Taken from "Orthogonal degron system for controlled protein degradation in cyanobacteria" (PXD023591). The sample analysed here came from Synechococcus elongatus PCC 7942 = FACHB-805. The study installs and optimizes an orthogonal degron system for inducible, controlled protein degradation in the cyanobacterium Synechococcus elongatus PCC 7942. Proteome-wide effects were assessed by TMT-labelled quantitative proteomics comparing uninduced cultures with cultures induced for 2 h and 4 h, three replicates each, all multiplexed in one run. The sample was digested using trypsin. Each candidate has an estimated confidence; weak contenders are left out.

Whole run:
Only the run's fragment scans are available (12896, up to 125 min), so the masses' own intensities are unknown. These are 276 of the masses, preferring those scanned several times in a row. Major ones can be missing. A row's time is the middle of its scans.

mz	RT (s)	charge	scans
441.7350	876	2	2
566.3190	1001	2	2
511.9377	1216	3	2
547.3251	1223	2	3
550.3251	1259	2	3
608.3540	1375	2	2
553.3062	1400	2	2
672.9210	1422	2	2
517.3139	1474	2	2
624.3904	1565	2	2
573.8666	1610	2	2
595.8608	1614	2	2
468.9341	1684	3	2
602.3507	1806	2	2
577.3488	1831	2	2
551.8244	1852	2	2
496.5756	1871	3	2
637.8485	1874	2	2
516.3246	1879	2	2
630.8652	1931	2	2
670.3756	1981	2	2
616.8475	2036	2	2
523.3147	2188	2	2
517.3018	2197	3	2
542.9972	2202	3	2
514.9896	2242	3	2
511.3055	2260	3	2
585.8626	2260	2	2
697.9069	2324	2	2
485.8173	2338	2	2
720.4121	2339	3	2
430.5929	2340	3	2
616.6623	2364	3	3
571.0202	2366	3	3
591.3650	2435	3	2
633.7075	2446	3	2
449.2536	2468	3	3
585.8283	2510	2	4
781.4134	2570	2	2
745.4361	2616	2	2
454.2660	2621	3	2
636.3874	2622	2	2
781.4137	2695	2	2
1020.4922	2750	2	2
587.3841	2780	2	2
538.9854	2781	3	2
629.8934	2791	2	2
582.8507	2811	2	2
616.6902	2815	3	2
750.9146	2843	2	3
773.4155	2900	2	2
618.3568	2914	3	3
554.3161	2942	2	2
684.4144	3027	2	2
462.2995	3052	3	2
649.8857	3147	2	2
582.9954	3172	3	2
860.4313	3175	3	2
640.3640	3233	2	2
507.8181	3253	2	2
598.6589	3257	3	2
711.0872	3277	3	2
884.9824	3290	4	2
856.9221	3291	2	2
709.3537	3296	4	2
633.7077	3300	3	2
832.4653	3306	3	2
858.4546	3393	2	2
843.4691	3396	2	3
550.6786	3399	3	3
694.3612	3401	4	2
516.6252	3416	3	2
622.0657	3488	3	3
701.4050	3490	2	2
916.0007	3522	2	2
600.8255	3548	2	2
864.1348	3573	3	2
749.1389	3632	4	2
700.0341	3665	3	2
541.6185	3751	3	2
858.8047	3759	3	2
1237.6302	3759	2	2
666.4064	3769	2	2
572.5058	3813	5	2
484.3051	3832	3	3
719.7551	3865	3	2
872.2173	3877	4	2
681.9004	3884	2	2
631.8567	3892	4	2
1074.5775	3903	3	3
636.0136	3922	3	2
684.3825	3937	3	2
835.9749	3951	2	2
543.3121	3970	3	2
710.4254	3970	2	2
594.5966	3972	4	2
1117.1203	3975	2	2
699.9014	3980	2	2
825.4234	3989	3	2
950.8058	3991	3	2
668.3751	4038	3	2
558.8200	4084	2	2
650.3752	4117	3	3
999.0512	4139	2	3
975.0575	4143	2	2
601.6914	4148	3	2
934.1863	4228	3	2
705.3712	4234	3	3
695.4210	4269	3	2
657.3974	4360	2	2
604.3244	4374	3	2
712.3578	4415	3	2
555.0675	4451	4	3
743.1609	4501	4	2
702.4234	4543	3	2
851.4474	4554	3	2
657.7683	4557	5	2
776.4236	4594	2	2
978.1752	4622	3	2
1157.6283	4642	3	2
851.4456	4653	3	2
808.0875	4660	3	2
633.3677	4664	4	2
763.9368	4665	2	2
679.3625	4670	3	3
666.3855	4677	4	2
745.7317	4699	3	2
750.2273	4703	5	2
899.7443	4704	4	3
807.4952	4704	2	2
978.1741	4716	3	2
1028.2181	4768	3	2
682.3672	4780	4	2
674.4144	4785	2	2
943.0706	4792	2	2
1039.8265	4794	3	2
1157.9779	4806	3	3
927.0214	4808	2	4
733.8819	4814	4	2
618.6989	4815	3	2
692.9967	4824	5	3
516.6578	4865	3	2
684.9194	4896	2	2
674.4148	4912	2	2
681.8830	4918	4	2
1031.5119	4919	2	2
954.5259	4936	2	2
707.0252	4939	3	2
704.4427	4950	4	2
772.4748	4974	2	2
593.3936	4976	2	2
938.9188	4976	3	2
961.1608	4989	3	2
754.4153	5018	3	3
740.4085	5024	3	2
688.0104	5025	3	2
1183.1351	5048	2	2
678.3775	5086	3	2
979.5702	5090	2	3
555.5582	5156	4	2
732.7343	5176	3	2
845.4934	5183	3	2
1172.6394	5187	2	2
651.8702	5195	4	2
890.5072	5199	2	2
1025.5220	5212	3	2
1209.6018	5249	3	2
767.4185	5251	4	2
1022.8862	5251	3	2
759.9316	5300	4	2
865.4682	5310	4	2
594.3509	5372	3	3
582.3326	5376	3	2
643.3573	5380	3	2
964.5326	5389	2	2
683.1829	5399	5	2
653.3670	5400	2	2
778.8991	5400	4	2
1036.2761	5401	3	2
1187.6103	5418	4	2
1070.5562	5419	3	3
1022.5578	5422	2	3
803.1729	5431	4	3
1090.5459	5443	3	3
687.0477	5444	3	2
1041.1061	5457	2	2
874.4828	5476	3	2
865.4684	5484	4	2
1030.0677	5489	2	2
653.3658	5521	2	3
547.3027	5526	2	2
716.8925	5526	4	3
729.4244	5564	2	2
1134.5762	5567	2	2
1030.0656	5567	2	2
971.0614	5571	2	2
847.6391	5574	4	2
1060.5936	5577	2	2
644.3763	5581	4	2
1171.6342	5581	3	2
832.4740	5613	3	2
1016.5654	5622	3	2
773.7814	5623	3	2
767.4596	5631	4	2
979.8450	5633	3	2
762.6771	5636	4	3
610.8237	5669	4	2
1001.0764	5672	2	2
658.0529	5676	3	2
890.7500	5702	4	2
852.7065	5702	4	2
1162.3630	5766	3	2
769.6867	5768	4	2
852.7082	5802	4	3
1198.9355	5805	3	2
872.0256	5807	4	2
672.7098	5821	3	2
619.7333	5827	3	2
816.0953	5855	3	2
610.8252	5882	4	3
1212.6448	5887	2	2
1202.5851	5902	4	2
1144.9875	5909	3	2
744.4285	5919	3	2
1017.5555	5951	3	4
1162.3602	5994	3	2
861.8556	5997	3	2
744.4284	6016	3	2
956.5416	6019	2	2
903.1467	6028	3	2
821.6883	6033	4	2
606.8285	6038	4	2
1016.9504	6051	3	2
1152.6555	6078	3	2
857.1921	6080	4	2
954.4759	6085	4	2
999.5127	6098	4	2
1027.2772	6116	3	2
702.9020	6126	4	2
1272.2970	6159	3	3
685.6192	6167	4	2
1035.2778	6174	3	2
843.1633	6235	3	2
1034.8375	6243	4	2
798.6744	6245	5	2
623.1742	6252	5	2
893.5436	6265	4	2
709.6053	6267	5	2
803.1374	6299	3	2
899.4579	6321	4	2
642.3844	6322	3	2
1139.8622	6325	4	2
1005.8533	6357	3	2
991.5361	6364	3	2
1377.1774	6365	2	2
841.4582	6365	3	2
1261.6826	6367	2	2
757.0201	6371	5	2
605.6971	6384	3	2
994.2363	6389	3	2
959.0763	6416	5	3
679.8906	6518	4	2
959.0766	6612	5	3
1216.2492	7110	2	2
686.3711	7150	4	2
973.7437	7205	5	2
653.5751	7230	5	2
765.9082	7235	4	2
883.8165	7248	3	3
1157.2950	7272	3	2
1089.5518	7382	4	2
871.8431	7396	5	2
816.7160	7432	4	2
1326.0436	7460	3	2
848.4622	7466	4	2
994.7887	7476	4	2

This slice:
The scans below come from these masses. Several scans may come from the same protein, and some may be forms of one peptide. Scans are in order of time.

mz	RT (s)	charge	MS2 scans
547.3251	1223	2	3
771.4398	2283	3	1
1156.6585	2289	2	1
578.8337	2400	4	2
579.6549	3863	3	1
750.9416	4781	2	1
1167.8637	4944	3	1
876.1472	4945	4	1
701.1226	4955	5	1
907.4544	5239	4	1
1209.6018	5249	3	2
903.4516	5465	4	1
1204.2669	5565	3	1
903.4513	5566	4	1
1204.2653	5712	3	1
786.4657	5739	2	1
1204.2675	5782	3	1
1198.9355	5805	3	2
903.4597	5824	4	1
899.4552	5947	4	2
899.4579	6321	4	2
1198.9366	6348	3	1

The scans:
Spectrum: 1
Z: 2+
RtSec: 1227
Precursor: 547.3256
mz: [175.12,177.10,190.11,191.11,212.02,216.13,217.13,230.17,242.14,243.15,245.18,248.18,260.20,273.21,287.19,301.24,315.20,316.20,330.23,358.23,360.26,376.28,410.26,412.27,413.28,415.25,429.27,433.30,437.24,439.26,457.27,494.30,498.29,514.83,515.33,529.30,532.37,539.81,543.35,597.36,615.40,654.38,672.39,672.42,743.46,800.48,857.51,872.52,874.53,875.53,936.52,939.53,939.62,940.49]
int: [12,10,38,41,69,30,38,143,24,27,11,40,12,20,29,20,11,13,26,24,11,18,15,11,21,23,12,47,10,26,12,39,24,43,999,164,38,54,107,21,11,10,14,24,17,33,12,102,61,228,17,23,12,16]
Proposed peptides:
  (+229.16)-GAGM(+15.99)VGK(+229.16) | 90%
Peak identities: cleaved tag at 230.17, b1 at 287.19, a2 at 330.23, b2 at 358.23, y1 at 376.28, b3 at 415.25, y2 at 433.30, b4-CH4SO at 498.29, precursor-CH4SO++ at 515.33, y3 at 532.37, b5-CH4SO at 597.36, y4-CH4SO at 615.40, b6-CH4SO at 654.38, y5-CH4SO at 672.42, y6-CH4SO at 743.46

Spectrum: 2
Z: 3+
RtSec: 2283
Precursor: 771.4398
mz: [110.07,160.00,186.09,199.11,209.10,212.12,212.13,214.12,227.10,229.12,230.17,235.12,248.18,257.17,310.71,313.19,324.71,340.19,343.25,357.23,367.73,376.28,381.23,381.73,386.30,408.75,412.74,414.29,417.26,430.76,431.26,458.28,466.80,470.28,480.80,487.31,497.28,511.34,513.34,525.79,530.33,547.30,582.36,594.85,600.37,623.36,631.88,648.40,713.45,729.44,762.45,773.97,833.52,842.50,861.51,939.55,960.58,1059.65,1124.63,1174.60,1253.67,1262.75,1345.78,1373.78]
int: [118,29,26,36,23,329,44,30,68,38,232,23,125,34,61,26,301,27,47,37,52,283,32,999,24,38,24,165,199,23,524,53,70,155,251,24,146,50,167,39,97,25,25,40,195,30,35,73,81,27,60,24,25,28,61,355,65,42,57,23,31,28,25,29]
Proposed peptides:
  (+229.16)-LAPHNVVVEGQPELSHK(+229.16) | 99%
Peak identities: immonium H at 110.07, internal-GQ at 186.09, internal-PE-CO at 199.11, internal-NV at 214.12, internal-PE at 227.10, internal-VE at 229.12, cleaved tag at 230.17, internal-PH at 235.12, y2++ at 257.17, internal-NVV at 313.19, b4++ at 324.71, internal-PEL at 340.19, b1 at 343.25, y4++ at 357.23, y1 at 376.28, b5++ at 381.73, a2 at 386.30, y5-H2O++ at 412.74, b2 at 414.29, b6++ at 431.26, y6++ at 470.28, b7++ at 480.80, b3 at 511.34, y2 at 513.34, y7-NH3++ at 525.79, b8++ at 530.33, internal-PHNVV at 547.30, y3-H2O at 582.36, b9++ at 594.85, y3 at 600.37, b10++ at 623.36, b4 at 648.40, y4 at 713.45, b5 at 762.45, a6 at 833.52, y5 at 842.50, b6 at 861.51, y6 at 939.55, b7 at 960.58, b8 at 1059.65, y8 at 1124.63, y9 at 1253.67, a11 at 1345.78, b11 at 1373.78

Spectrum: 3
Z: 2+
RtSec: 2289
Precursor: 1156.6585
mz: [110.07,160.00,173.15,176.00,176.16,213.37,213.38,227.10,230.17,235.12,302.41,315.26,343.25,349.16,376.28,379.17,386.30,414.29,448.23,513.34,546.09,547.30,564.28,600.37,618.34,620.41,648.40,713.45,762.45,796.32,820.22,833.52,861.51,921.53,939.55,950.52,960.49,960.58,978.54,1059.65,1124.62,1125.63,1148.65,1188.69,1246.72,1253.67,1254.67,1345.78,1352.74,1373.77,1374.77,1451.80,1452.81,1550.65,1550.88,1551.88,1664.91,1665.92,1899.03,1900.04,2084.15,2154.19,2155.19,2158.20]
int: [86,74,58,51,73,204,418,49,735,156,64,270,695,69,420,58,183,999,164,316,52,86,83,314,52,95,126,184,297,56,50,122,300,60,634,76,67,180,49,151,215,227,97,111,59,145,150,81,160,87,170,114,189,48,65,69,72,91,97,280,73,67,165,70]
Same neutral mass as scan 2, in a different charge state and at about the same time. The peaks in common include scan 2's b11, y1, y2, y3, y4, y6, y8 and y9.
Proposed peptides:
  (+229.16)-LAPHNVVVEGQPELSHK(+229.16) | 99%
Peak identities: immonium H at 110.07, internal-PE at 227.10, cleaved tag at 230.17, internal-PH at 235.12, a1 at 315.26, b1 at 343.25, internal-PHN at 349.16, y1 at 376.28, a2 at 386.30, b2 at 414.29, internal-PHNV at 448.23, y2 at 513.34, internal-PHNVV at 547.30, internal-PELSH at 564.28, y3 at 600.37, y9-H2O++ at 618.34, a4 at 620.41, b4 at 648.40, y4 at 713.45, b5 at 762.45, a6 at 833.52, b6 at 861.51, y6-H2O at 921.53, y6 at 939.55, b7 at 960.58, b8 at 1059.65, y8 at 1124.62, y8 iso1 at 1125.63, b9 at 1188.69, y9 at 1253.67, y9 iso1 at 1254.67, a11 at 1345.78, y10 at 1352.74, b11 at 1373.77, y11 at 1451.80, b12-H2O at 1452.81, y12 at 1550.88, y12 iso1 at 1551.88, y13 at 1664.91, y13 iso1 at 1665.92, y15 at 1899.03

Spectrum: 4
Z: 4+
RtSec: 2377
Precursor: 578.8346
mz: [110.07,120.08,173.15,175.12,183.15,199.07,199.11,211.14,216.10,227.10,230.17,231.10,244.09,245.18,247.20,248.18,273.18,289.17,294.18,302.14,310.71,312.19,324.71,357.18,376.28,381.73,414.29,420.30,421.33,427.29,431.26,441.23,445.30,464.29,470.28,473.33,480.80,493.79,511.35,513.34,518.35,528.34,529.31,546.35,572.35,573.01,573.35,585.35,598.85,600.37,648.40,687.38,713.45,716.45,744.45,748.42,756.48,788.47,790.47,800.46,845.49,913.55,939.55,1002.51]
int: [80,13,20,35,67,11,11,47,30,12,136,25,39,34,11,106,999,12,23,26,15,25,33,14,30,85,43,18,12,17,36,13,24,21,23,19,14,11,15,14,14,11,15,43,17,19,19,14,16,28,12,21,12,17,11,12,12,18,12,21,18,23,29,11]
The same neutral mass as scan 3, in a different charge state. Recurring here: that scan's b2, b4, y1, y2, y3, y4 and y6.
Proposed peptides:
  (+229.16)-LAPHNVVVEGQPELSHK(+229.16) | 99%
Peak identities: immonium H at 110.07, cleaved tag at 230.17, b4++ at 324.71, y1 at 376.28, b5++ at 381.73, b2 at 414.29, b6++ at 431.26, y6++ at 470.28, b7++ at 480.80, b3 at 511.35, y2 at 513.34, y3 at 600.37, b4 at 648.40, y4 at 713.45, y6 at 939.55

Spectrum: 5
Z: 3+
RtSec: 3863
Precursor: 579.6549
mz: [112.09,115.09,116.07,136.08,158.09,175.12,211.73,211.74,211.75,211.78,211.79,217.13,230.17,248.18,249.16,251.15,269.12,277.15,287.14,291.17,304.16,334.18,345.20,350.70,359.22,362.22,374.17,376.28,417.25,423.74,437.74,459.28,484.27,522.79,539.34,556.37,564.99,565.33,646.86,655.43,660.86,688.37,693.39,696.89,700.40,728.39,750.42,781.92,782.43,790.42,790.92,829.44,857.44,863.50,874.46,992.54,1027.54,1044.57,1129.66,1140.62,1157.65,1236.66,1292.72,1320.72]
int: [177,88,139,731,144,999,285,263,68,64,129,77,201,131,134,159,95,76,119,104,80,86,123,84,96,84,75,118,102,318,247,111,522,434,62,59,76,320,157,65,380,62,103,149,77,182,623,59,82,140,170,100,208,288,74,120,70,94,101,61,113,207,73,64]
Proposed peptides:
  (+229.16)-DRPFEIGLYLER | 99%
Peak identities: immonium R-NH3 at 112.09, immonium Y at 136.08, y1-NH3 at 158.09, y1 at 175.12, cleaved tag at 230.17, internal-LY-CO at 249.16, b2++ at 251.15, internal-LY at 277.15, y2-NH3 at 287.14, b3-NH3++ at 291.17, y2 at 304.16, internal-GLY at 334.18, b1 at 345.20, internal-PFE at 374.17, y3 at 417.25, y7-NH3++ at 423.74, b5++ at 437.74, b2-NH3 at 484.27, b7++ at 522.79, b9++ at 660.86, y11-NH3++ at 688.37, y5 at 693.39, y11++ at 696.89, b4-NH3 at 728.39, y6 at 750.42, b11++ at 781.92, b11++ iso1 at 782.43, b5-NH3 at 857.44, y7 at 863.50, b5 at 874.46, y8 at 992.54, b7-NH3 at 1027.54, b7 at 1044.57, a8 at 1129.66, b8-NH3 at 1140.62, b8 at 1157.65, y10 at 1236.66, a9 at 1292.72, b9 at 1320.72

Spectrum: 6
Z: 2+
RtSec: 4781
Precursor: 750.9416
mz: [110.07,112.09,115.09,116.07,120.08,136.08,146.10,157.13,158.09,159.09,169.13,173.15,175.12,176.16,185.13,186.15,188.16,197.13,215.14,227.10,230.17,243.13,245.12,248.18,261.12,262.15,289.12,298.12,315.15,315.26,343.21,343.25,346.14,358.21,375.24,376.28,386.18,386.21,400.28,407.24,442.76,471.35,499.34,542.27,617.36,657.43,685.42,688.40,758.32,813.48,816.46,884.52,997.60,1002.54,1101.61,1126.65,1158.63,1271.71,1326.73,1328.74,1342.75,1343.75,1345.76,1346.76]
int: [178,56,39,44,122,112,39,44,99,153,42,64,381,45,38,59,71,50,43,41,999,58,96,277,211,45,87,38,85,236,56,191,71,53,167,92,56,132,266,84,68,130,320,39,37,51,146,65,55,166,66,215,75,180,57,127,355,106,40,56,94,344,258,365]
Proposed peptides:
  (+229.16)-IGVWQALELSR | 99%
Peak identities: immonium R-NH3 at 112.09, internal-AL-CO at 157.13, y1-NH3 at 158.09, immonium W at 159.09, y1 at 175.12, internal-AL at 185.13, internal-LE-CO at 215.14, cleaved tag at 230.17, internal-LE at 243.13, y2-NH3 at 245.12, y2 at 262.15, internal-WQ at 315.15, a1 at 315.26, b1 at 343.25, y3-NH3 at 358.21, y3 at 375.24, internal-WQA at 386.18, b2 at 400.28, a3 at 471.35, b3 at 499.34, y5 at 617.36, a4 at 657.43, b4 at 685.42, y6 at 688.40, b5 at 813.48, y7 at 816.46, b6 at 884.52, b7 at 997.60, y8 at 1002.54, y9 at 1101.61, b8 at 1126.65, y10 at 1158.63

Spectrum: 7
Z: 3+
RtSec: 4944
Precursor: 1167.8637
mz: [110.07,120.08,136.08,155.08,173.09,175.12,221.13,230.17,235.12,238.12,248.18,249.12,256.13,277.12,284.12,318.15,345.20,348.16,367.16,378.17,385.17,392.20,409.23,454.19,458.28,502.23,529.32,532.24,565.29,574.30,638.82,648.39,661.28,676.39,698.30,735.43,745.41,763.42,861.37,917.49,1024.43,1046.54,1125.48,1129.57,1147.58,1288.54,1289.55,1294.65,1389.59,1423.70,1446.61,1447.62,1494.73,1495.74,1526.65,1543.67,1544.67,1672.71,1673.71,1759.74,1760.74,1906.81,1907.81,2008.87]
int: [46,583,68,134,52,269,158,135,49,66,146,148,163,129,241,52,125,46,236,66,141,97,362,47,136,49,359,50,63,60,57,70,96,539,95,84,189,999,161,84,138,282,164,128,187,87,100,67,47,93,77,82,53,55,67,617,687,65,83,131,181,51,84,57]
Proposed peptides:
  (+229.16)-DLAFSPGETFEATFSEPGTYTYYC(+57.02)EPHR | 99%
Peak identities: immonium H at 110.07, immonium F at 120.08, immonium Y at 136.08, internal-PG at 155.08, internal-AT at 173.09, y1 at 175.12, internal-TF-CO at 221.13, cleaved tag at 230.17, internal-PH at 235.12, internal-PGT-H2O at 238.12, internal-TF at 249.12, internal-PGT at 256.13, internal-FE at 277.12, internal-PGE at 284.12, b1 at 345.20, internal-FEA at 348.16, internal-ETF at 378.17, internal-PGET at 385.17, y3-NH3 at 392.20, y3 at 409.23, b2 at 458.28, b3 at 529.32, internal-PGETF at 532.24, a4 at 648.39, internal-PGETFE at 661.28, b4 at 676.39, y5 at 698.30, a5 at 735.43, b5-H2O at 745.41, b5 at 763.42, y6 at 861.37, b7 at 917.49, y7 at 1024.43, b8 at 1046.54, y8 at 1125.48, b9-H2O at 1129.57, b9 at 1147.58, y9 at 1288.54, y9 iso1 at 1289.55, b10 at 1294.65, y10 at 1389.59, b11 at 1423.70, y11 at 1446.61, y11 iso1 at 1447.62, b12 at 1494.73, b12 iso1 at 1495.74, y12-NH3 at 1526.65, y12 at 1543.67, y12 iso1 at 1544.67, y13 at 1672.71, y13 iso1 at 1673.71, y14 at 1759.74, y14 iso1 at 1760.74, y15 at 1906.81, y15 iso1 at 1907.81

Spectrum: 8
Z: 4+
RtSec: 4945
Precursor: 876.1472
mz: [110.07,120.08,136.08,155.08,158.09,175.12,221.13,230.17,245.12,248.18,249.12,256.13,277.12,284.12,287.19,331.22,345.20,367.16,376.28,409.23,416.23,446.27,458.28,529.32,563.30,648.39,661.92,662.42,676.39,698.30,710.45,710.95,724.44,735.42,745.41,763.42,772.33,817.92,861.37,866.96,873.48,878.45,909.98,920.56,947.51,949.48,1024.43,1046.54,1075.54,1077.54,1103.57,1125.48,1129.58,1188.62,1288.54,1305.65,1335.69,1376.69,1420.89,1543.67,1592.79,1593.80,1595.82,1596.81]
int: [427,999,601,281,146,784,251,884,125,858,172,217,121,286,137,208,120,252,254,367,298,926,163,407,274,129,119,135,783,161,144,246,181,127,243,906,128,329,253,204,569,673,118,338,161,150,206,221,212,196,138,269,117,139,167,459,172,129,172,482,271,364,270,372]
The same neutral mass as scan 7, in a different charge state and at about the same time. The peaks in common include that scan's y1, y3, y5, y6, y7, y8, y9 and y12.
Proposed peptides:
  (+229.16)-DLAFSPGETFEATFSEPGTYTYYC(+57.02)EPHR | 99%
Peak identities: immonium H at 110.07, immonium F at 120.08, immonium Y at 136.08, y1-NH3 at 158.09, y1 at 175.12, cleaved tag at 230.17, internal-PGT at 256.13, internal-PGE at 284.12, b1 at 345.20, y3 at 409.23, b2 at 458.28, b3 at 529.32, a4 at 648.39, b4 at 676.39, y5 at 698.30, a5 at 735.42, b5-H2O at 745.41, b5 at 763.42, y12++ at 772.33, y6 at 861.37, y7 at 1024.43, b8 at 1046.54, y8 at 1125.48, b9-H2O at 1129.58, y9 at 1288.54, y12 at 1543.67
Another precursor seems to contribute: (+229.16)-GEFLSDAQLDALSR [z=2] - b2 at 416.23, y4 at 446.27, b3 at 563.30, y8 at 873.48, b6 at 878.45, b7 at 949.48, y10 at 1075.54, b8 at 1077.54, y11 at 1188.62, b10 at 1305.65, y12 at 1335.69, b11 at 1376.69

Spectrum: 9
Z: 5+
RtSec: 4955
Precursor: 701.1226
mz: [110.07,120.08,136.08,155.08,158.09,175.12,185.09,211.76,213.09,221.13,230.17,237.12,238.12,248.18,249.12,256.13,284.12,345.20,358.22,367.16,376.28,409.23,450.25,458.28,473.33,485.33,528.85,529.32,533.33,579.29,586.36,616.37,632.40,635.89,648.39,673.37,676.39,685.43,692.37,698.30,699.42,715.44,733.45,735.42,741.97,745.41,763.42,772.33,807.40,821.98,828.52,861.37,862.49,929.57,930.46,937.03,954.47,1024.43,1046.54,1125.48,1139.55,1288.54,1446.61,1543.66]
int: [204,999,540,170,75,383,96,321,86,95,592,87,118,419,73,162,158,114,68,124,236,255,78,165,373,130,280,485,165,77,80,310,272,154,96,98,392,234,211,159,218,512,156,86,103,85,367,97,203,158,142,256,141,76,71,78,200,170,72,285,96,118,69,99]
Same neutral mass as scan 7, in a different charge state and at about the same time. Shared peaks include scan 7's y3, y5, y6, y7, y8, y9, y11 and y12.
Proposed peptides:
  (+229.16)-DLAFSPGETFEATFSEPGTYTYYC(+57.02)EPHR | 99%
Peak identities: immonium H at 110.07, immonium F at 120.08, immonium Y at 136.08, internal-PG at 155.08, y1-NH3 at 158.09, y1 at 175.12, internal-SP at 185.09, internal-TF-CO at 221.13, cleaved tag at 230.17, internal-PGT-H2O at 238.12, internal-TF at 249.12, internal-PGT at 256.13, internal-PGE at 284.12, b1 at 345.20, y3 at 409.23, b2 at 458.28, b3 at 529.32, a4 at 648.39, b4 at 676.39, y5 at 698.30, a5 at 735.42, b5-H2O at 745.41, b5 at 763.42, y12++ at 772.33, y6 at 861.37, y7 at 1024.43, b8 at 1046.54, y8 at 1125.48, y9 at 1288.54, y11 at 1446.61, y12 at 1543.66
Another precursor seems to contribute: (+229.16)-FVGVTETGQFDLEQFR [z=3] - y3 at 450.25, b3 at 533.33, y4 at 579.29, b4 at 632.40, y5 at 692.37, b5 at 733.45, y6 at 807.40, b6 at 862.49, y7 at 954.47, y9 at 1139.55

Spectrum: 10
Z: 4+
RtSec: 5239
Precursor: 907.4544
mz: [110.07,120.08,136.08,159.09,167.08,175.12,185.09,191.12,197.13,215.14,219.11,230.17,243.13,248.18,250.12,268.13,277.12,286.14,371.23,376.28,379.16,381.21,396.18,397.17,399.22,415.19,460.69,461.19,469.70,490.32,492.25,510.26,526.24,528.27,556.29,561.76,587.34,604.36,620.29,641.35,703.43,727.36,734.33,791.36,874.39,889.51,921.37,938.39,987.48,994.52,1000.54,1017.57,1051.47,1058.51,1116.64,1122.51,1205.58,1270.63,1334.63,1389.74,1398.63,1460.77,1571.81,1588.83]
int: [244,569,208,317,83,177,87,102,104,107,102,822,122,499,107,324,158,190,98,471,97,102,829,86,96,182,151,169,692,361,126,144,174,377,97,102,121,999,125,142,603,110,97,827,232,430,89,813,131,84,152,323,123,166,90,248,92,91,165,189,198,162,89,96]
Proposed peptides:
  (+229.16)-M(+15.99)GADNGM(+15.99)LAFEPSTIEIQAGDTVQWVNNK(+229.16) | 99%
Peak identities: immonium F at 120.08, immonium W at 159.09, internal-PS-H2O at 167.08, internal-PS at 185.09, internal-AF-CO at 191.12, internal-TI-H2O at 197.13, internal-TI at 215.14, internal-AF at 219.11, cleaved tag at 230.17, internal-IE at 243.13, internal-PST-H2O at 268.13, internal-FE at 277.12, internal-PST at 286.14, y1 at 376.28, internal-PSTI at 399.22, y2 at 490.32, internal-PSTIE at 528.27, b4-CH4SO at 556.29, y3-NH3 at 587.34, y3 at 604.36, b4 at 620.29, internal-PSTIEI at 641.35, y4 at 703.43, b6-CH4SO at 727.36, b5 at 734.33, b6 at 791.36, b7-CH4SO at 874.39, y5 at 889.51, b7-NH3 at 921.37, b7 at 938.39, b8-CH4SO at 987.48, y6-NH3 at 1000.54, y6 at 1017.57, b8 at 1051.47, b9-CH4SO at 1058.51, y7 at 1116.64, b9 at 1122.51, b10-CH4SO at 1205.58, b11-CH4SO at 1334.63, y10 at 1389.74, b11 at 1398.63, y11 at 1460.77, y12-NH3 at 1571.81, y12 at 1588.83

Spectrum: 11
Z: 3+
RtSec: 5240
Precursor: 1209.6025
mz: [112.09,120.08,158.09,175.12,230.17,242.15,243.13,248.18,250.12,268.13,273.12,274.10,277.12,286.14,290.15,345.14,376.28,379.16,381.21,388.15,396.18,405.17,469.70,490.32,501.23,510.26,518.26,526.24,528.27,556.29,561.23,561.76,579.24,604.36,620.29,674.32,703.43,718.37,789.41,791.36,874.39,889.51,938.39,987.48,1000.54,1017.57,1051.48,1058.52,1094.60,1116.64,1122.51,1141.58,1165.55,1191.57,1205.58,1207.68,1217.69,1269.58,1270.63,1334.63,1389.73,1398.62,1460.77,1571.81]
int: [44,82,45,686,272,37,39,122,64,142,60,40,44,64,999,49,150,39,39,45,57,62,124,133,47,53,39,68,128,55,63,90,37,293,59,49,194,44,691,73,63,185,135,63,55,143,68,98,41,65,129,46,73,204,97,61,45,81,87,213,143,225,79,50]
The same neutral mass as scan 10, in a different charge state and at about the same time. The peaks in common include scan 10's y2, y3, y4, y5, y6, y7, y10 and y11.
Proposed peptides:
  (+229.16)-M(+15.99)GADNGM(+15.99)LAFEPSTIEIQAGDTVQWVNNK(+229.16) | 99%
Peak identities: immonium F at 120.08, cleaved tag at 230.17, internal-PST-H2O at 268.13, internal-GDT at 274.10, internal-PST at 286.14, internal-AGDT at 345.14, y1 at 376.28, y2 at 490.32, internal-PSTIE at 528.27, b4-CH4SO at 556.29, y3 at 604.36, b4 at 620.29, y4 at 703.43, b6 at 791.36, b7-CH4SO at 874.39, y5 at 889.51, b7 at 938.39, b8-CH4SO at 987.48, y6-NH3 at 1000.54, y6 at 1017.57, b8 at 1051.48, b9-CH4SO at 1058.52, y7 at 1116.64, b9 at 1122.51, b10-CH4SO at 1205.58, y8 at 1217.69, b10 at 1269.58, b11-CH4SO at 1334.63, y10 at 1389.73, b11 at 1398.62, y11 at 1460.77, y12-NH3 at 1571.81

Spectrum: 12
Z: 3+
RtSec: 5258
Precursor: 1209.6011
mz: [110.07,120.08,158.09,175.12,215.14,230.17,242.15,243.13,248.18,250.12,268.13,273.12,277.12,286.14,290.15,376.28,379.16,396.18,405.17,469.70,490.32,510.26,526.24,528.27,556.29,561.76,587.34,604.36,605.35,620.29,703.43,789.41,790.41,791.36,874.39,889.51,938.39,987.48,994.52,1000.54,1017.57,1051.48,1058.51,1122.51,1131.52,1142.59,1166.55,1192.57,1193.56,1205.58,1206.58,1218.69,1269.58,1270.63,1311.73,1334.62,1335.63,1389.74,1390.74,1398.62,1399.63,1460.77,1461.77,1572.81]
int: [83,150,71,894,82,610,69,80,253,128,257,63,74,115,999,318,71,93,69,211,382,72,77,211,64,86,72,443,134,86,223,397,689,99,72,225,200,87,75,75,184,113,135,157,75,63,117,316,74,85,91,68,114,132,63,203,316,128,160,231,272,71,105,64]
The same precursor as scan 11 and at about the same time. Shared peaks include that scan's y1, y2, y3, y4, y5, y6, y10 and y11.
Proposed peptides:
  (+229.16)-M(+15.99)GADNGM(+15.99)LAFEPSTIEIQAGDTVQWVNNK(+229.16) | 99%
Peak identities: immonium F at 120.08, cleaved tag at 230.17, internal-PST-H2O at 268.13, internal-PST at 286.14, y1 at 376.28, y2 at 490.32, internal-PSTIE at 528.27, b4-CH4SO at 556.29, y3-NH3 at 587.34, y3 at 604.36, b4 at 620.29, y4 at 703.43, b6 at 791.36, b7-CH4SO at 874.39, y5 at 889.51, b7 at 938.39, b8-CH4SO at 987.48, y6-NH3 at 1000.54, y6 at 1017.57, b8 at 1051.48, b9-CH4SO at 1058.51, b9 at 1122.51, b10-CH4SO at 1205.58, b10-CH4SO iso1 at 1206.58, b10 at 1269.58, b11-CH4SO at 1334.62, b11-CH4SO iso1 at 1335.63, y10 at 1389.74, y10 iso1 at 1390.74, b11 at 1398.62, b11 iso1 at 1399.63, y11 at 1460.77, y11 iso1 at 1461.77

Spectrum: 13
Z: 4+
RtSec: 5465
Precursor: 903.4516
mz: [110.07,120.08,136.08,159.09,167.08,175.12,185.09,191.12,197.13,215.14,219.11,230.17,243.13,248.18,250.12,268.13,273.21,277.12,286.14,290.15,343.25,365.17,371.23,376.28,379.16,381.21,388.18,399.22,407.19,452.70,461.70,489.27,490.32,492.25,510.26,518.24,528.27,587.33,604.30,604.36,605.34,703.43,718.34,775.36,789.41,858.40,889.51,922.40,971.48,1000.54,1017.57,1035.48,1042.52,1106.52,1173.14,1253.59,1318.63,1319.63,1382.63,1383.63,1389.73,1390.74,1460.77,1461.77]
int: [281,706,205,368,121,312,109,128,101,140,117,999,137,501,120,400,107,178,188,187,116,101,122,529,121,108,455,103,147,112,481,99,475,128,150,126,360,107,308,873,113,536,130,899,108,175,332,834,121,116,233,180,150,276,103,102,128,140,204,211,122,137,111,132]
Relative to scan 12, this peptide measures about 16.00 Da lighter. The peaks in common include that scan's y1, y2, y3, y4, y5, y6, y10 and y11. Moved by the same mass: that scan's b4 to 604.30, b6 to 775.36, b7 to 922.40, b8 to 1035.48, b9 to 1106.52.
Proposed peptides:
  (+229.16)-MGADNGM(+15.99)LAFEPSTIEIQAGDTVQWVNNK(+229.16) | 99%
Peak identities: immonium F at 120.08, immonium W at 159.09, internal-PS-H2O at 167.08, internal-PS at 185.09, internal-AF-CO at 191.12, internal-TI-H2O at 197.13, internal-TI at 215.14, internal-AF at 219.11, cleaved tag at 230.17, internal-IE at 243.13, internal-PST-H2O at 268.13, internal-FE at 277.12, internal-PST at 286.14, y1 at 376.28, internal-PSTI at 399.22, b3 at 489.27, y2 at 490.32, internal-PSTIE at 528.27, y3-NH3 at 587.33, b4 at 604.30, y3 at 604.36, y4 at 703.43, b5 at 718.34, b6 at 775.36, b7-CH4SO at 858.40, y5 at 889.51, b7 at 922.40, b8-CH4SO at 971.48, y6-NH3 at 1000.54, y6 at 1017.57, b8 at 1035.48, b9-CH4SO at 1042.52, b9 at 1106.52, b10 at 1253.59, b11-CH4SO at 1318.63, b11-CH4SO iso1 at 1319.63, b11 at 1382.63, b11 iso1 at 1383.63, y10 at 1389.73, y10 iso1 at 1390.74, y11 at 1460.77, y11 iso1 at 1461.77

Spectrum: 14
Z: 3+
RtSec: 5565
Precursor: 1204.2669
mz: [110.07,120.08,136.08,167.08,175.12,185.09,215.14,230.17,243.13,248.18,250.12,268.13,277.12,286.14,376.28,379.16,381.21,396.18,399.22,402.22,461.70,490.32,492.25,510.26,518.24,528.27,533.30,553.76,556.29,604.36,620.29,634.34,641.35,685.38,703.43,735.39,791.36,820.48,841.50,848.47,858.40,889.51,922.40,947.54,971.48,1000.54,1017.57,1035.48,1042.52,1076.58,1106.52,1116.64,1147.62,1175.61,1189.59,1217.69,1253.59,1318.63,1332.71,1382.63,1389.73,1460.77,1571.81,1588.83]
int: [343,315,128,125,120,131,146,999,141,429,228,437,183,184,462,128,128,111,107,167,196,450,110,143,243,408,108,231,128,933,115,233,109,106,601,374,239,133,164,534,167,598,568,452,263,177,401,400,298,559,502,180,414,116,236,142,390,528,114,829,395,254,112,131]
Same neutral mass as scan 13, at another charge, but 2 min later. A modification may sit on another residue here, which would move the fragments between the two sites. The peaks in common include scan 13's y1, y2, y3, y4, y5, y6, y10 and y11.
Proposed peptides:
  (+229.16)-M(+15.99)GADNGMLAFEPSTIEIQAGDTVQWVNNK(+229.16) | 99%
Peak identities: immonium F at 120.08, internal-PS-H2O at 167.08, internal-PS at 185.09, internal-TI at 215.14, cleaved tag at 230.17, internal-IE at 243.13, internal-PST-H2O at 268.13, internal-FE at 277.12, internal-PST at 286.14, y1 at 376.28, internal-PSTI at 399.22, y2 at 490.32, internal-PSTIE at 528.27, b4-CH4SO at 556.29, y3 at 604.36, b4 at 620.29, internal-PSTIEI at 641.35, y4 at 703.43, b6 at 791.36, b7-CH4SO at 858.40, y5 at 889.51, b7 at 922.40, b8-CH4SO at 971.48, y6-NH3 at 1000.54, y6 at 1017.57, b8 at 1035.48, b9-CH4SO at 1042.52, b9 at 1106.52, y7 at 1116.64, b10-CH4SO at 1189.59, y8 at 1217.69, b10 at 1253.59, b11-CH4SO at 1318.63, y9 at 1332.71, b11 at 1382.63, y10 at 1389.73, y11 at 1460.77, y12-NH3 at 1571.81, y12 at 1588.83

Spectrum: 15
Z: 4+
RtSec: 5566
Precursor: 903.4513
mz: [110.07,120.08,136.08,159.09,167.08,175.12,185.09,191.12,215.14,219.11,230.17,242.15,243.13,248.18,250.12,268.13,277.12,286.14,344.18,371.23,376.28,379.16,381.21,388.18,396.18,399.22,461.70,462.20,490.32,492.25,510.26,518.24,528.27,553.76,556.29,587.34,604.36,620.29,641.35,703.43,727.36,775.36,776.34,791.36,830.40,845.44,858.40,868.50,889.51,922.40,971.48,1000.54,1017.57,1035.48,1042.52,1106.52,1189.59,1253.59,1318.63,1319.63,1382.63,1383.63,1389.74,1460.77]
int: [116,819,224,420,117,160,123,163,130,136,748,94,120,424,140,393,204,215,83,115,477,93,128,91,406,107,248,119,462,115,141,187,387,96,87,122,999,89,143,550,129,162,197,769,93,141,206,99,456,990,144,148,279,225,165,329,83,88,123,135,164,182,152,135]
The same precursor as scan 13, but 2 min later. A modification may sit on another residue here, which would move the fragments between the two sites. The peaks in common include scan 13's y1, y2, y3, y4, y5, y6, y10 and y11.
Proposed peptides:
  (+229.16)-M(+15.99)GADNGMLAFEPSTIEIQAGDTVQWVNNK(+229.16) | 98%
Peak identities: immonium F at 120.08, immonium W at 159.09, internal-PS-H2O at 167.08, internal-PS at 185.09, internal-AF-CO at 191.12, internal-TI at 215.14, internal-AF at 219.11, cleaved tag at 230.17, internal-IQ at 242.15, internal-IE at 243.13, internal-PST-H2O at 268.13, internal-FE at 277.12, internal-PST at 286.14, internal-TIE at 344.18, y1 at 376.28, internal-PSTI at 399.22, y2 at 490.32, internal-PSTIE at 528.27, b4-CH4SO at 556.29, y3-NH3 at 587.34, y3 at 604.36, b4 at 620.29, internal-PSTIEI at 641.35, y4 at 703.43, b6-CH4SO at 727.36, b6 at 791.36, b7-CH4SO at 858.40, y5 at 889.51, b7 at 922.40, b8-CH4SO at 971.48, y6-NH3 at 1000.54, y6 at 1017.57, b8 at 1035.48, b9-CH4SO at 1042.52, b9 at 1106.52, b10-CH4SO at 1189.59, b10 at 1253.59, b11-CH4SO at 1318.63, b11-CH4SO iso1 at 1319.63, b11 at 1382.63, b11 iso1 at 1383.63, y10 at 1389.74, y11 at 1460.77

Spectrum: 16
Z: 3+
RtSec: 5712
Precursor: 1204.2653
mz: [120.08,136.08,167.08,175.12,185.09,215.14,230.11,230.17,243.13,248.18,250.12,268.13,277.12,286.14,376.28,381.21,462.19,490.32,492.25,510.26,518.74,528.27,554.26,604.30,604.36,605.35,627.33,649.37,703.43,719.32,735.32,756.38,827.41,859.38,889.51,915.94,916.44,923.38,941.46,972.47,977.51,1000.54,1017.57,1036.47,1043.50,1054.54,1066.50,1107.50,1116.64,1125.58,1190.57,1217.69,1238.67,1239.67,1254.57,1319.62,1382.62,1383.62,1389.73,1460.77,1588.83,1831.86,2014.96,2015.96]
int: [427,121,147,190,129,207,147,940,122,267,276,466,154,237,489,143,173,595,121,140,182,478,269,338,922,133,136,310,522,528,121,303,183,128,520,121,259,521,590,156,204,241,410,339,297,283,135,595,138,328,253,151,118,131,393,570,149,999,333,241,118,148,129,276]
Same neutral mass as scan 15, in a different charge state, but 2 min later. A modification may sit on another residue here, which would move the fragments between the two sites. The peaks in common include that scan's y1, y2, y3, y4, y5, y6, y10 and y11.
Proposed peptides:
  (+229.16)-MGADNGM(+15.99)LAFEPSTIEIQAGDTVQWVNNK(+229.16) | 90%
Peak identities: immonium F at 120.08, cleaved tag at 230.17, internal-PST-H2O at 268.13, internal-PST at 286.14, y1 at 376.28, y2 at 490.32, internal-PSTIE at 528.27, b4 at 604.30, y3 at 604.36, y4 at 703.43, y5 at 889.51, y6-NH3 at 1000.54, y6 at 1017.57, y7 at 1116.64, y8 at 1217.69, b11 at 1382.62, y10 at 1389.73, y11 at 1460.77, y12 at 1588.83

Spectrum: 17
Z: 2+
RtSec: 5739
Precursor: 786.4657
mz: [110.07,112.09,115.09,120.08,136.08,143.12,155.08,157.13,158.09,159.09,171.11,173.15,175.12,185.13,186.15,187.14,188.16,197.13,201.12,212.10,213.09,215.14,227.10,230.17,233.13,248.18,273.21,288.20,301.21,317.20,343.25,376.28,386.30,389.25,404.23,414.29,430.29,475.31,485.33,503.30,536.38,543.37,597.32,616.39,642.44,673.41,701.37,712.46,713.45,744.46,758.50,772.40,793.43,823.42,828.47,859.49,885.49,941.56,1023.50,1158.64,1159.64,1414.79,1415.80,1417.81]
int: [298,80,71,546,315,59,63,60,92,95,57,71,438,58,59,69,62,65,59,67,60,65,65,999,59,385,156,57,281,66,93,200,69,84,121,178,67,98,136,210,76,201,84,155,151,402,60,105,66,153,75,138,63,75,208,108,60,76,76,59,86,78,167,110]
Proposed peptides:
  (+229.16)-AIALDDLLETLR | 99%
Peak identities: immonium R-NH3 at 112.09, y1-NH3 at 158.09, y1 at 175.12, cleaved tag at 230.17, a1 at 273.21, y2 at 288.20, b1 at 301.21, a2 at 386.30, y3 at 389.25, b2 at 414.29, b3 at 485.33, b5 at 713.45, y6 at 744.46, b6 at 828.47, y7 at 859.49, b7 at 941.56, y10 at 1158.64

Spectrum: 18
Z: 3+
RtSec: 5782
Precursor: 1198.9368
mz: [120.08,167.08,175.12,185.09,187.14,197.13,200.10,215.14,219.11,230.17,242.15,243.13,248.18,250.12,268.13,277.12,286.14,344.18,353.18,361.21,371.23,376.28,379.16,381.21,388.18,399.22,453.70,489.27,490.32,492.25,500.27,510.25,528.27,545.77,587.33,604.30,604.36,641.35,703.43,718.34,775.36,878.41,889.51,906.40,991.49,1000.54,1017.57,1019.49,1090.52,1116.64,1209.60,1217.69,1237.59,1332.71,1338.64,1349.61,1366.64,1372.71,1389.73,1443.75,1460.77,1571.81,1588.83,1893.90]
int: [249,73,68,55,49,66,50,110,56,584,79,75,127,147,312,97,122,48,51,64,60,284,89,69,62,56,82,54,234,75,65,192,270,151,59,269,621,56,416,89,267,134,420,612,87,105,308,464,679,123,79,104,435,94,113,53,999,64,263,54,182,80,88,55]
Compared with scan 16, this peptide measures about 15.99 Da lighter. Shared peaks include that scan's y4, y5, y6, y7, y8, y10, y11 and y12. Moved by the same mass: that scan's b11 to 1366.64.
Proposed peptides:
  (+229.16)-MGADNGMLAFEPSTIEIQAGDTVQWVNNK(+229.16) | 99%
Peak identities: immonium F at 120.08, internal-PS-H2O at 167.08, internal-PS at 185.09, internal-TI-CO at 187.14, internal-TI-H2O at 197.13, internal-QA at 200.10, internal-TI at 215.14, internal-AF at 219.11, cleaved tag at 230.17, internal-IQ at 242.15, internal-IE at 243.13, internal-PST-H2O at 268.13, internal-FE at 277.12, internal-PST at 286.14, internal-TIE at 344.18, b1 at 361.21, y1 at 376.28, internal-PSTI at 399.22, b3 at 489.27, y2 at 490.32, internal-PSTIE at 528.27, y3-NH3 at 587.33, b4 at 604.30, y3 at 604.36, internal-PSTIEI at 641.35, y4 at 703.43, b5 at 718.34, b6 at 775.36, a7 at 878.41, y5 at 889.51, b7 at 906.40, a8 at 991.49, y6-NH3 at 1000.54, y6 at 1017.57, b8 at 1019.49, b9 at 1090.52, y7 at 1116.64, a10 at 1209.60, y8 at 1217.69, b10 at 1237.59, y9 at 1332.71, a11 at 1338.64, b11-NH3 at 1349.61, b11 at 1366.64, y10-NH3 at 1372.71, y10 at 1389.73, y11-NH3 at 1443.75, y11 at 1460.77, y12-NH3 at 1571.81, y12 at 1588.83, b16 at 1893.90

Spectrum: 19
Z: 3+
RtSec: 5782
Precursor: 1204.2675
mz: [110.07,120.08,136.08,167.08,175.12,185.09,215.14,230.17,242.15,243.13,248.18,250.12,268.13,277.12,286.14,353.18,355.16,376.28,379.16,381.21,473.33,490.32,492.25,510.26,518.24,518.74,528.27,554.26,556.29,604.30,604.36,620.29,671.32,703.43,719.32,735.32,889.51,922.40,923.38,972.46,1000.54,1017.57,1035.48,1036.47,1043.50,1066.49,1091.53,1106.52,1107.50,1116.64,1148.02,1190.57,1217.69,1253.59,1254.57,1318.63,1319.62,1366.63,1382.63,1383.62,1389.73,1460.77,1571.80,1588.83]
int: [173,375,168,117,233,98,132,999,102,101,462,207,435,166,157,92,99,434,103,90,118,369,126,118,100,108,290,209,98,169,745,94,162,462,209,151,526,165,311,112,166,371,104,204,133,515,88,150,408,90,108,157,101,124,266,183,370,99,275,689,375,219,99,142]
Same precursor as scan 14, but 4 min later. A modification may sit on another residue here, which would move the fragments between the two sites. Shared peaks include scan 14's y4, y5, y6, y7, y8, y10, y11 and y12.
Proposed peptides:
  (+229.16)-MGADNGM(+15.99)LAFEPSTIEIQAGDTVQWVNNK(+229.16) | 75%
  (+229.16)-M(+15.99)GADNGMLAFEPSTIEIQAGDTVQWVNNK(+229.16) | 20%
Positional isomers that this scan does not fully resolve.
Peak identities, assuming the first: immonium F at 120.08, cleaved tag at 230.17, internal-PST-H2O at 268.13, internal-PST at 286.14, y1 at 376.28, y2 at 490.32, internal-PSTIE at 528.27, b4 at 604.30, y3 at 604.36, y4 at 703.43, y5 at 889.51, b7 at 922.40, y6-NH3 at 1000.54, y6 at 1017.57, b8 at 1035.48, b9 at 1106.52, y7 at 1116.64, y8 at 1217.69, b10 at 1253.59, b11-CH4SO at 1318.63, b11 at 1382.63, y10 at 1389.73, y11 at 1460.77, y12-NH3 at 1571.80, y12 at 1588.83

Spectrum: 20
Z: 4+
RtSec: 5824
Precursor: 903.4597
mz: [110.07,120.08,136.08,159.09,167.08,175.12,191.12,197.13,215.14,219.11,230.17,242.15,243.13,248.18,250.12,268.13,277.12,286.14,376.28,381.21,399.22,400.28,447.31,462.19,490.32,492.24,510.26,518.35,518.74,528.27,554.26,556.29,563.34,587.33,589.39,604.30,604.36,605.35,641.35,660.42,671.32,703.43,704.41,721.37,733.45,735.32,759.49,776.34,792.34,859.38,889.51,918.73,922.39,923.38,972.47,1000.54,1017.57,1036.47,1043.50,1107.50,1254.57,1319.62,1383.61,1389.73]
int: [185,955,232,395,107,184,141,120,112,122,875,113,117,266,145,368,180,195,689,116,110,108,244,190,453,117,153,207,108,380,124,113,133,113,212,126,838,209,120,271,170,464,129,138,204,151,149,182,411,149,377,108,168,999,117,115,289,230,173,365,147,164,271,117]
The same neutral mass as scan 14, in a different charge state, but 4 min later. A modification may sit on another residue here, which would move the fragments between the two sites. The peaks in common include that scan's b7, y1, y2, y3, y4, y5, y6 and y10.
Proposed peptides:
  (+229.16)-MGADNGM(+15.99)LAFEPSTIEIQAGDTVQWVNNK(+229.16) | 80%
  (+229.16)-M(+15.99)GADNGMLAFEPSTIEIQAGDTVQWVNNK(+229.16) | 10%
Positional isomers that this scan does not fully resolve.
Peak identities, assuming the first: immonium F at 120.08, immonium W at 159.09, cleaved tag at 230.17, internal-PST-H2O at 268.13, internal-PST at 286.14, y1 at 376.28, internal-PSTI at 399.22, y2 at 490.32, internal-PSTIE at 528.27, y3-NH3 at 587.33, b4 at 604.30, y3 at 604.36, internal-PSTIEI at 641.35, y4 at 703.43, y5 at 889.51, b7 at 922.39, y6-NH3 at 1000.54, y6 at 1017.57, y10 at 1389.73

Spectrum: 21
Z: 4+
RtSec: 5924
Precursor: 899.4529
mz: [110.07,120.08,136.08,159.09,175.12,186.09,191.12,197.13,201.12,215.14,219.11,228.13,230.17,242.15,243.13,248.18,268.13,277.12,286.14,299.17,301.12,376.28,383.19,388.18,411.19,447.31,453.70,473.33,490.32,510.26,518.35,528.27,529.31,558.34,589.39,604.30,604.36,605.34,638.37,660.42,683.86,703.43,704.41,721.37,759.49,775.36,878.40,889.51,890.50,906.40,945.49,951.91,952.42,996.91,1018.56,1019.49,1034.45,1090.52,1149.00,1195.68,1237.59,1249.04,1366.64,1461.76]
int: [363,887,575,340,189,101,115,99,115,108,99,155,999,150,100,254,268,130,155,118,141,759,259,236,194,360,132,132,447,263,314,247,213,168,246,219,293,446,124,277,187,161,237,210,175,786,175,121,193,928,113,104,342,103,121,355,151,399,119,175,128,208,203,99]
Same neutral mass as scan 18, in a different charge state, but 2 min later. Recurring here: that scan's b9, b10, b11, y1, y2, y3, y4 and y5.
Proposed peptides:
  (+229.16)-MGADNGMLAFEPSTIEIQAGDTVQWVNNK(+229.16) | 90%
Peak identities: immonium F at 120.08, immonium W at 159.09, cleaved tag at 230.17, internal-PST-H2O at 268.13, internal-PST at 286.14, y1 at 376.28, y2 at 490.32, internal-PSTIE at 528.27, b4 at 604.30, y3 at 604.36, y4 at 703.43, b6 at 775.36, a7 at 878.40, y5 at 889.51, b7 at 906.40, b8 at 1019.49, b9 at 1090.52, b10 at 1237.59, b11 at 1366.64

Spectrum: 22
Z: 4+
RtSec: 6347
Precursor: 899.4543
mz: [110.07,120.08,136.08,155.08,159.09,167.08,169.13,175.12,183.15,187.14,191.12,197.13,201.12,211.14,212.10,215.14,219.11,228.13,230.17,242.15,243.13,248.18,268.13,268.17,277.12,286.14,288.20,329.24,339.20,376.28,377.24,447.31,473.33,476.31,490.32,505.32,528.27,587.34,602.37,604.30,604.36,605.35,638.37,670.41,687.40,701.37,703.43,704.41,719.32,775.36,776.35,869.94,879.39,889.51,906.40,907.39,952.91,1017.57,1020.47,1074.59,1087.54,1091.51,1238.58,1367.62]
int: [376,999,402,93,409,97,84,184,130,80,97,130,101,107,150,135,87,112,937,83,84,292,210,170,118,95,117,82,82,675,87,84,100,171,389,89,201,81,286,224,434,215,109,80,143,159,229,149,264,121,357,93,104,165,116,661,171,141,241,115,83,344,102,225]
The same neutral mass as scan 18, in a different charge state, but 9 min later. Shared peaks include that scan's b6, b7, y1, y2, y3, y4, y5 and y6.
Proposed peptides:
  (+229.16)-MGADNGMLAFEPSTIEIQAGDTVQWVNNK(+229.16) | 90%
Peak identities: immonium F at 120.08, immonium W at 159.09, cleaved tag at 230.17, internal-PST-H2O at 268.13, internal-PST at 286.14, y1 at 376.28, y2 at 490.32, internal-PSTIE at 528.27, y3-NH3 at 587.34, b4 at 604.30, y3 at 604.36, y4 at 703.43, b6 at 775.36, y5 at 889.51, b7 at 906.40, y6 at 1017.57

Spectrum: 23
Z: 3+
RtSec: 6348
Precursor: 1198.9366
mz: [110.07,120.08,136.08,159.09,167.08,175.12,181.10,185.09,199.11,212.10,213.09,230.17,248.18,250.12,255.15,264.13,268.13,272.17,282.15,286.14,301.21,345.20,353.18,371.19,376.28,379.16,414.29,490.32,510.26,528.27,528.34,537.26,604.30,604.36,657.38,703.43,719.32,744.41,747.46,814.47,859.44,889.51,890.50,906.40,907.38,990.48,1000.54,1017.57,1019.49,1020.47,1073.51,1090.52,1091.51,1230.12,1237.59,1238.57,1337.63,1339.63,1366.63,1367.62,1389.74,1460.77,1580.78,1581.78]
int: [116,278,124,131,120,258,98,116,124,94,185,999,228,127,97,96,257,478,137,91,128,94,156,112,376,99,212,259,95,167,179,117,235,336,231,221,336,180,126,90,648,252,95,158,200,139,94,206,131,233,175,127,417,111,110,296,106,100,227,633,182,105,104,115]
The same neutral mass as scan 22, in a different charge state and at about the same time. Shared peaks include that scan's b4, b7, y1, y2, y3, y4, y5 and y6.
Proposed peptides:
  (+229.16)-MGADNGMLAFEPSTIEIQAGDTVQWVNNK(+229.16) | 99%
Peak identities: immonium F at 120.08, immonium W at 159.09, cleaved tag at 230.17, internal-PST-H2O at 268.13, internal-PST at 286.14, internal-EIQ-H2O at 353.18, internal-EIQ at 371.19, y1 at 376.28, y2 at 490.32, internal-PSTIE at 528.27, b4 at 604.30, y3 at 604.36, y4 at 703.43, y5 at 889.51, b7 at 906.40, y6-NH3 at 1000.54, y6 at 1017.57, b8 at 1019.49, b9 at 1090.52, b10 at 1237.59, b11 at 1366.63, y10 at 1389.74, y11 at 1460.77, y27-NH3++ at 1580.78

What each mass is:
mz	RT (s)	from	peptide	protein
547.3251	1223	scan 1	(+229.16)-GAGM(+15.99)VGK(+229.16)	petE
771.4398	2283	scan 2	(+229.16)-LAPHNVVVEGQPELSHK(+229.16)	petE
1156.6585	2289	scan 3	(+229.16)-LAPHNVVVEGQPELSHK(+229.16)	petE
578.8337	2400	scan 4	(+229.16)-LAPHNVVVEGQPELSHK(+229.16)	petE
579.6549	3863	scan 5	(+229.16)-DRPFEIGLYLER	Glycerophosphoryl diester phosphodiesterase membrane domain-containing protein (Q31KG5)
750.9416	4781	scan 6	(+229.16)-IGVWQALELSR	Glycerophosphoryl diester phosphodiesterase membrane domain-containing protein (Q31KG5)
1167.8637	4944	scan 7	(+229.16)-DLAFSPGETFEATFSEPGTYTYYC(+57.02)EPHR	petE
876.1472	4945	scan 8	(+229.16)-DLAFSPGETFEATFSEPGTYTYYC(+57.02)EPHR	petE
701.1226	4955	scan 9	(+229.16)-DLAFSPGETFEATFSEPGTYTYYC(+57.02)EPHR	petE
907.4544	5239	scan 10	(+229.16)-M(+15.99)GADNGM(+15.99)LAFEPSTIEIQAGDTVQWVNNK(+229.16)	petE
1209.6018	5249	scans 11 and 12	(+229.16)-M(+15.99)GADNGM(+15.99)LAFEPSTIEIQAGDTVQWVNNK(+229.16)	petE
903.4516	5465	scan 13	(+229.16)-MGADNGM(+15.99)LAFEPSTIEIQAGDTVQWVNNK(+229.16)	petE
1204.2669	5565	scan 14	(+229.16)-M(+15.99)GADNGMLAFEPSTIEIQAGDTVQWVNNK(+229.16)	petE
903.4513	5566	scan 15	(+229.16)-M(+15.99)GADNGMLAFEPSTIEIQAGDTVQWVNNK(+229.16)	petE
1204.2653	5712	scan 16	(+229.16)-MGADNGM(+15.99)LAFEPSTIEIQAGDTVQWVNNK(+229.16)	petE
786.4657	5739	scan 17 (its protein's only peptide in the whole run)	(+229.16)-AIALDDLLETLR	SnoaL-like domain-containing protein (Q31NT1) (rests on one peptide)
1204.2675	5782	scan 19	(+229.16)-MGADNGM(+15.99)LAFEPSTIEIQAGDTVQWVNNK(+229.16) (site uncertain)	petE
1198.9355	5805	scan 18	(+229.16)-MGADNGMLAFEPSTIEIQAGDTVQWVNNK(+229.16)	petE
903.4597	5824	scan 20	(+229.16)-MGADNGM(+15.99)LAFEPSTIEIQAGDTVQWVNNK(+229.16) (site uncertain)	petE
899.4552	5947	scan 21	(+229.16)-MGADNGMLAFEPSTIEIQAGDTVQWVNNK(+229.16)	petE
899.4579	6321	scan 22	(+229.16)-MGADNGMLAFEPSTIEIQAGDTVQWVNNK(+229.16)	petE
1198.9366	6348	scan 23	(+229.16)-MGADNGMLAFEPSTIEIQAGDTVQWVNNK(+229.16)	petE

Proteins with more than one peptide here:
- Scans 1, 2, 3, 4, 7, 8, 9, 10, 11, 12, 13, 14, 15, 16, 18, 19, 20, 21, 22 and 23: 4 peptides of Plastocyanin (petE, P55020). These scans cover residues 41-121 of its 125 residues.
- Scans 5 and 6: 2 peptides of Glycerophosphoryl diester phosphodiesterase membrane domain-containing protein (Synpcc7942_2424, Q31KG5). These scans cover residues 10-21 and 197-207 of its 267 residues.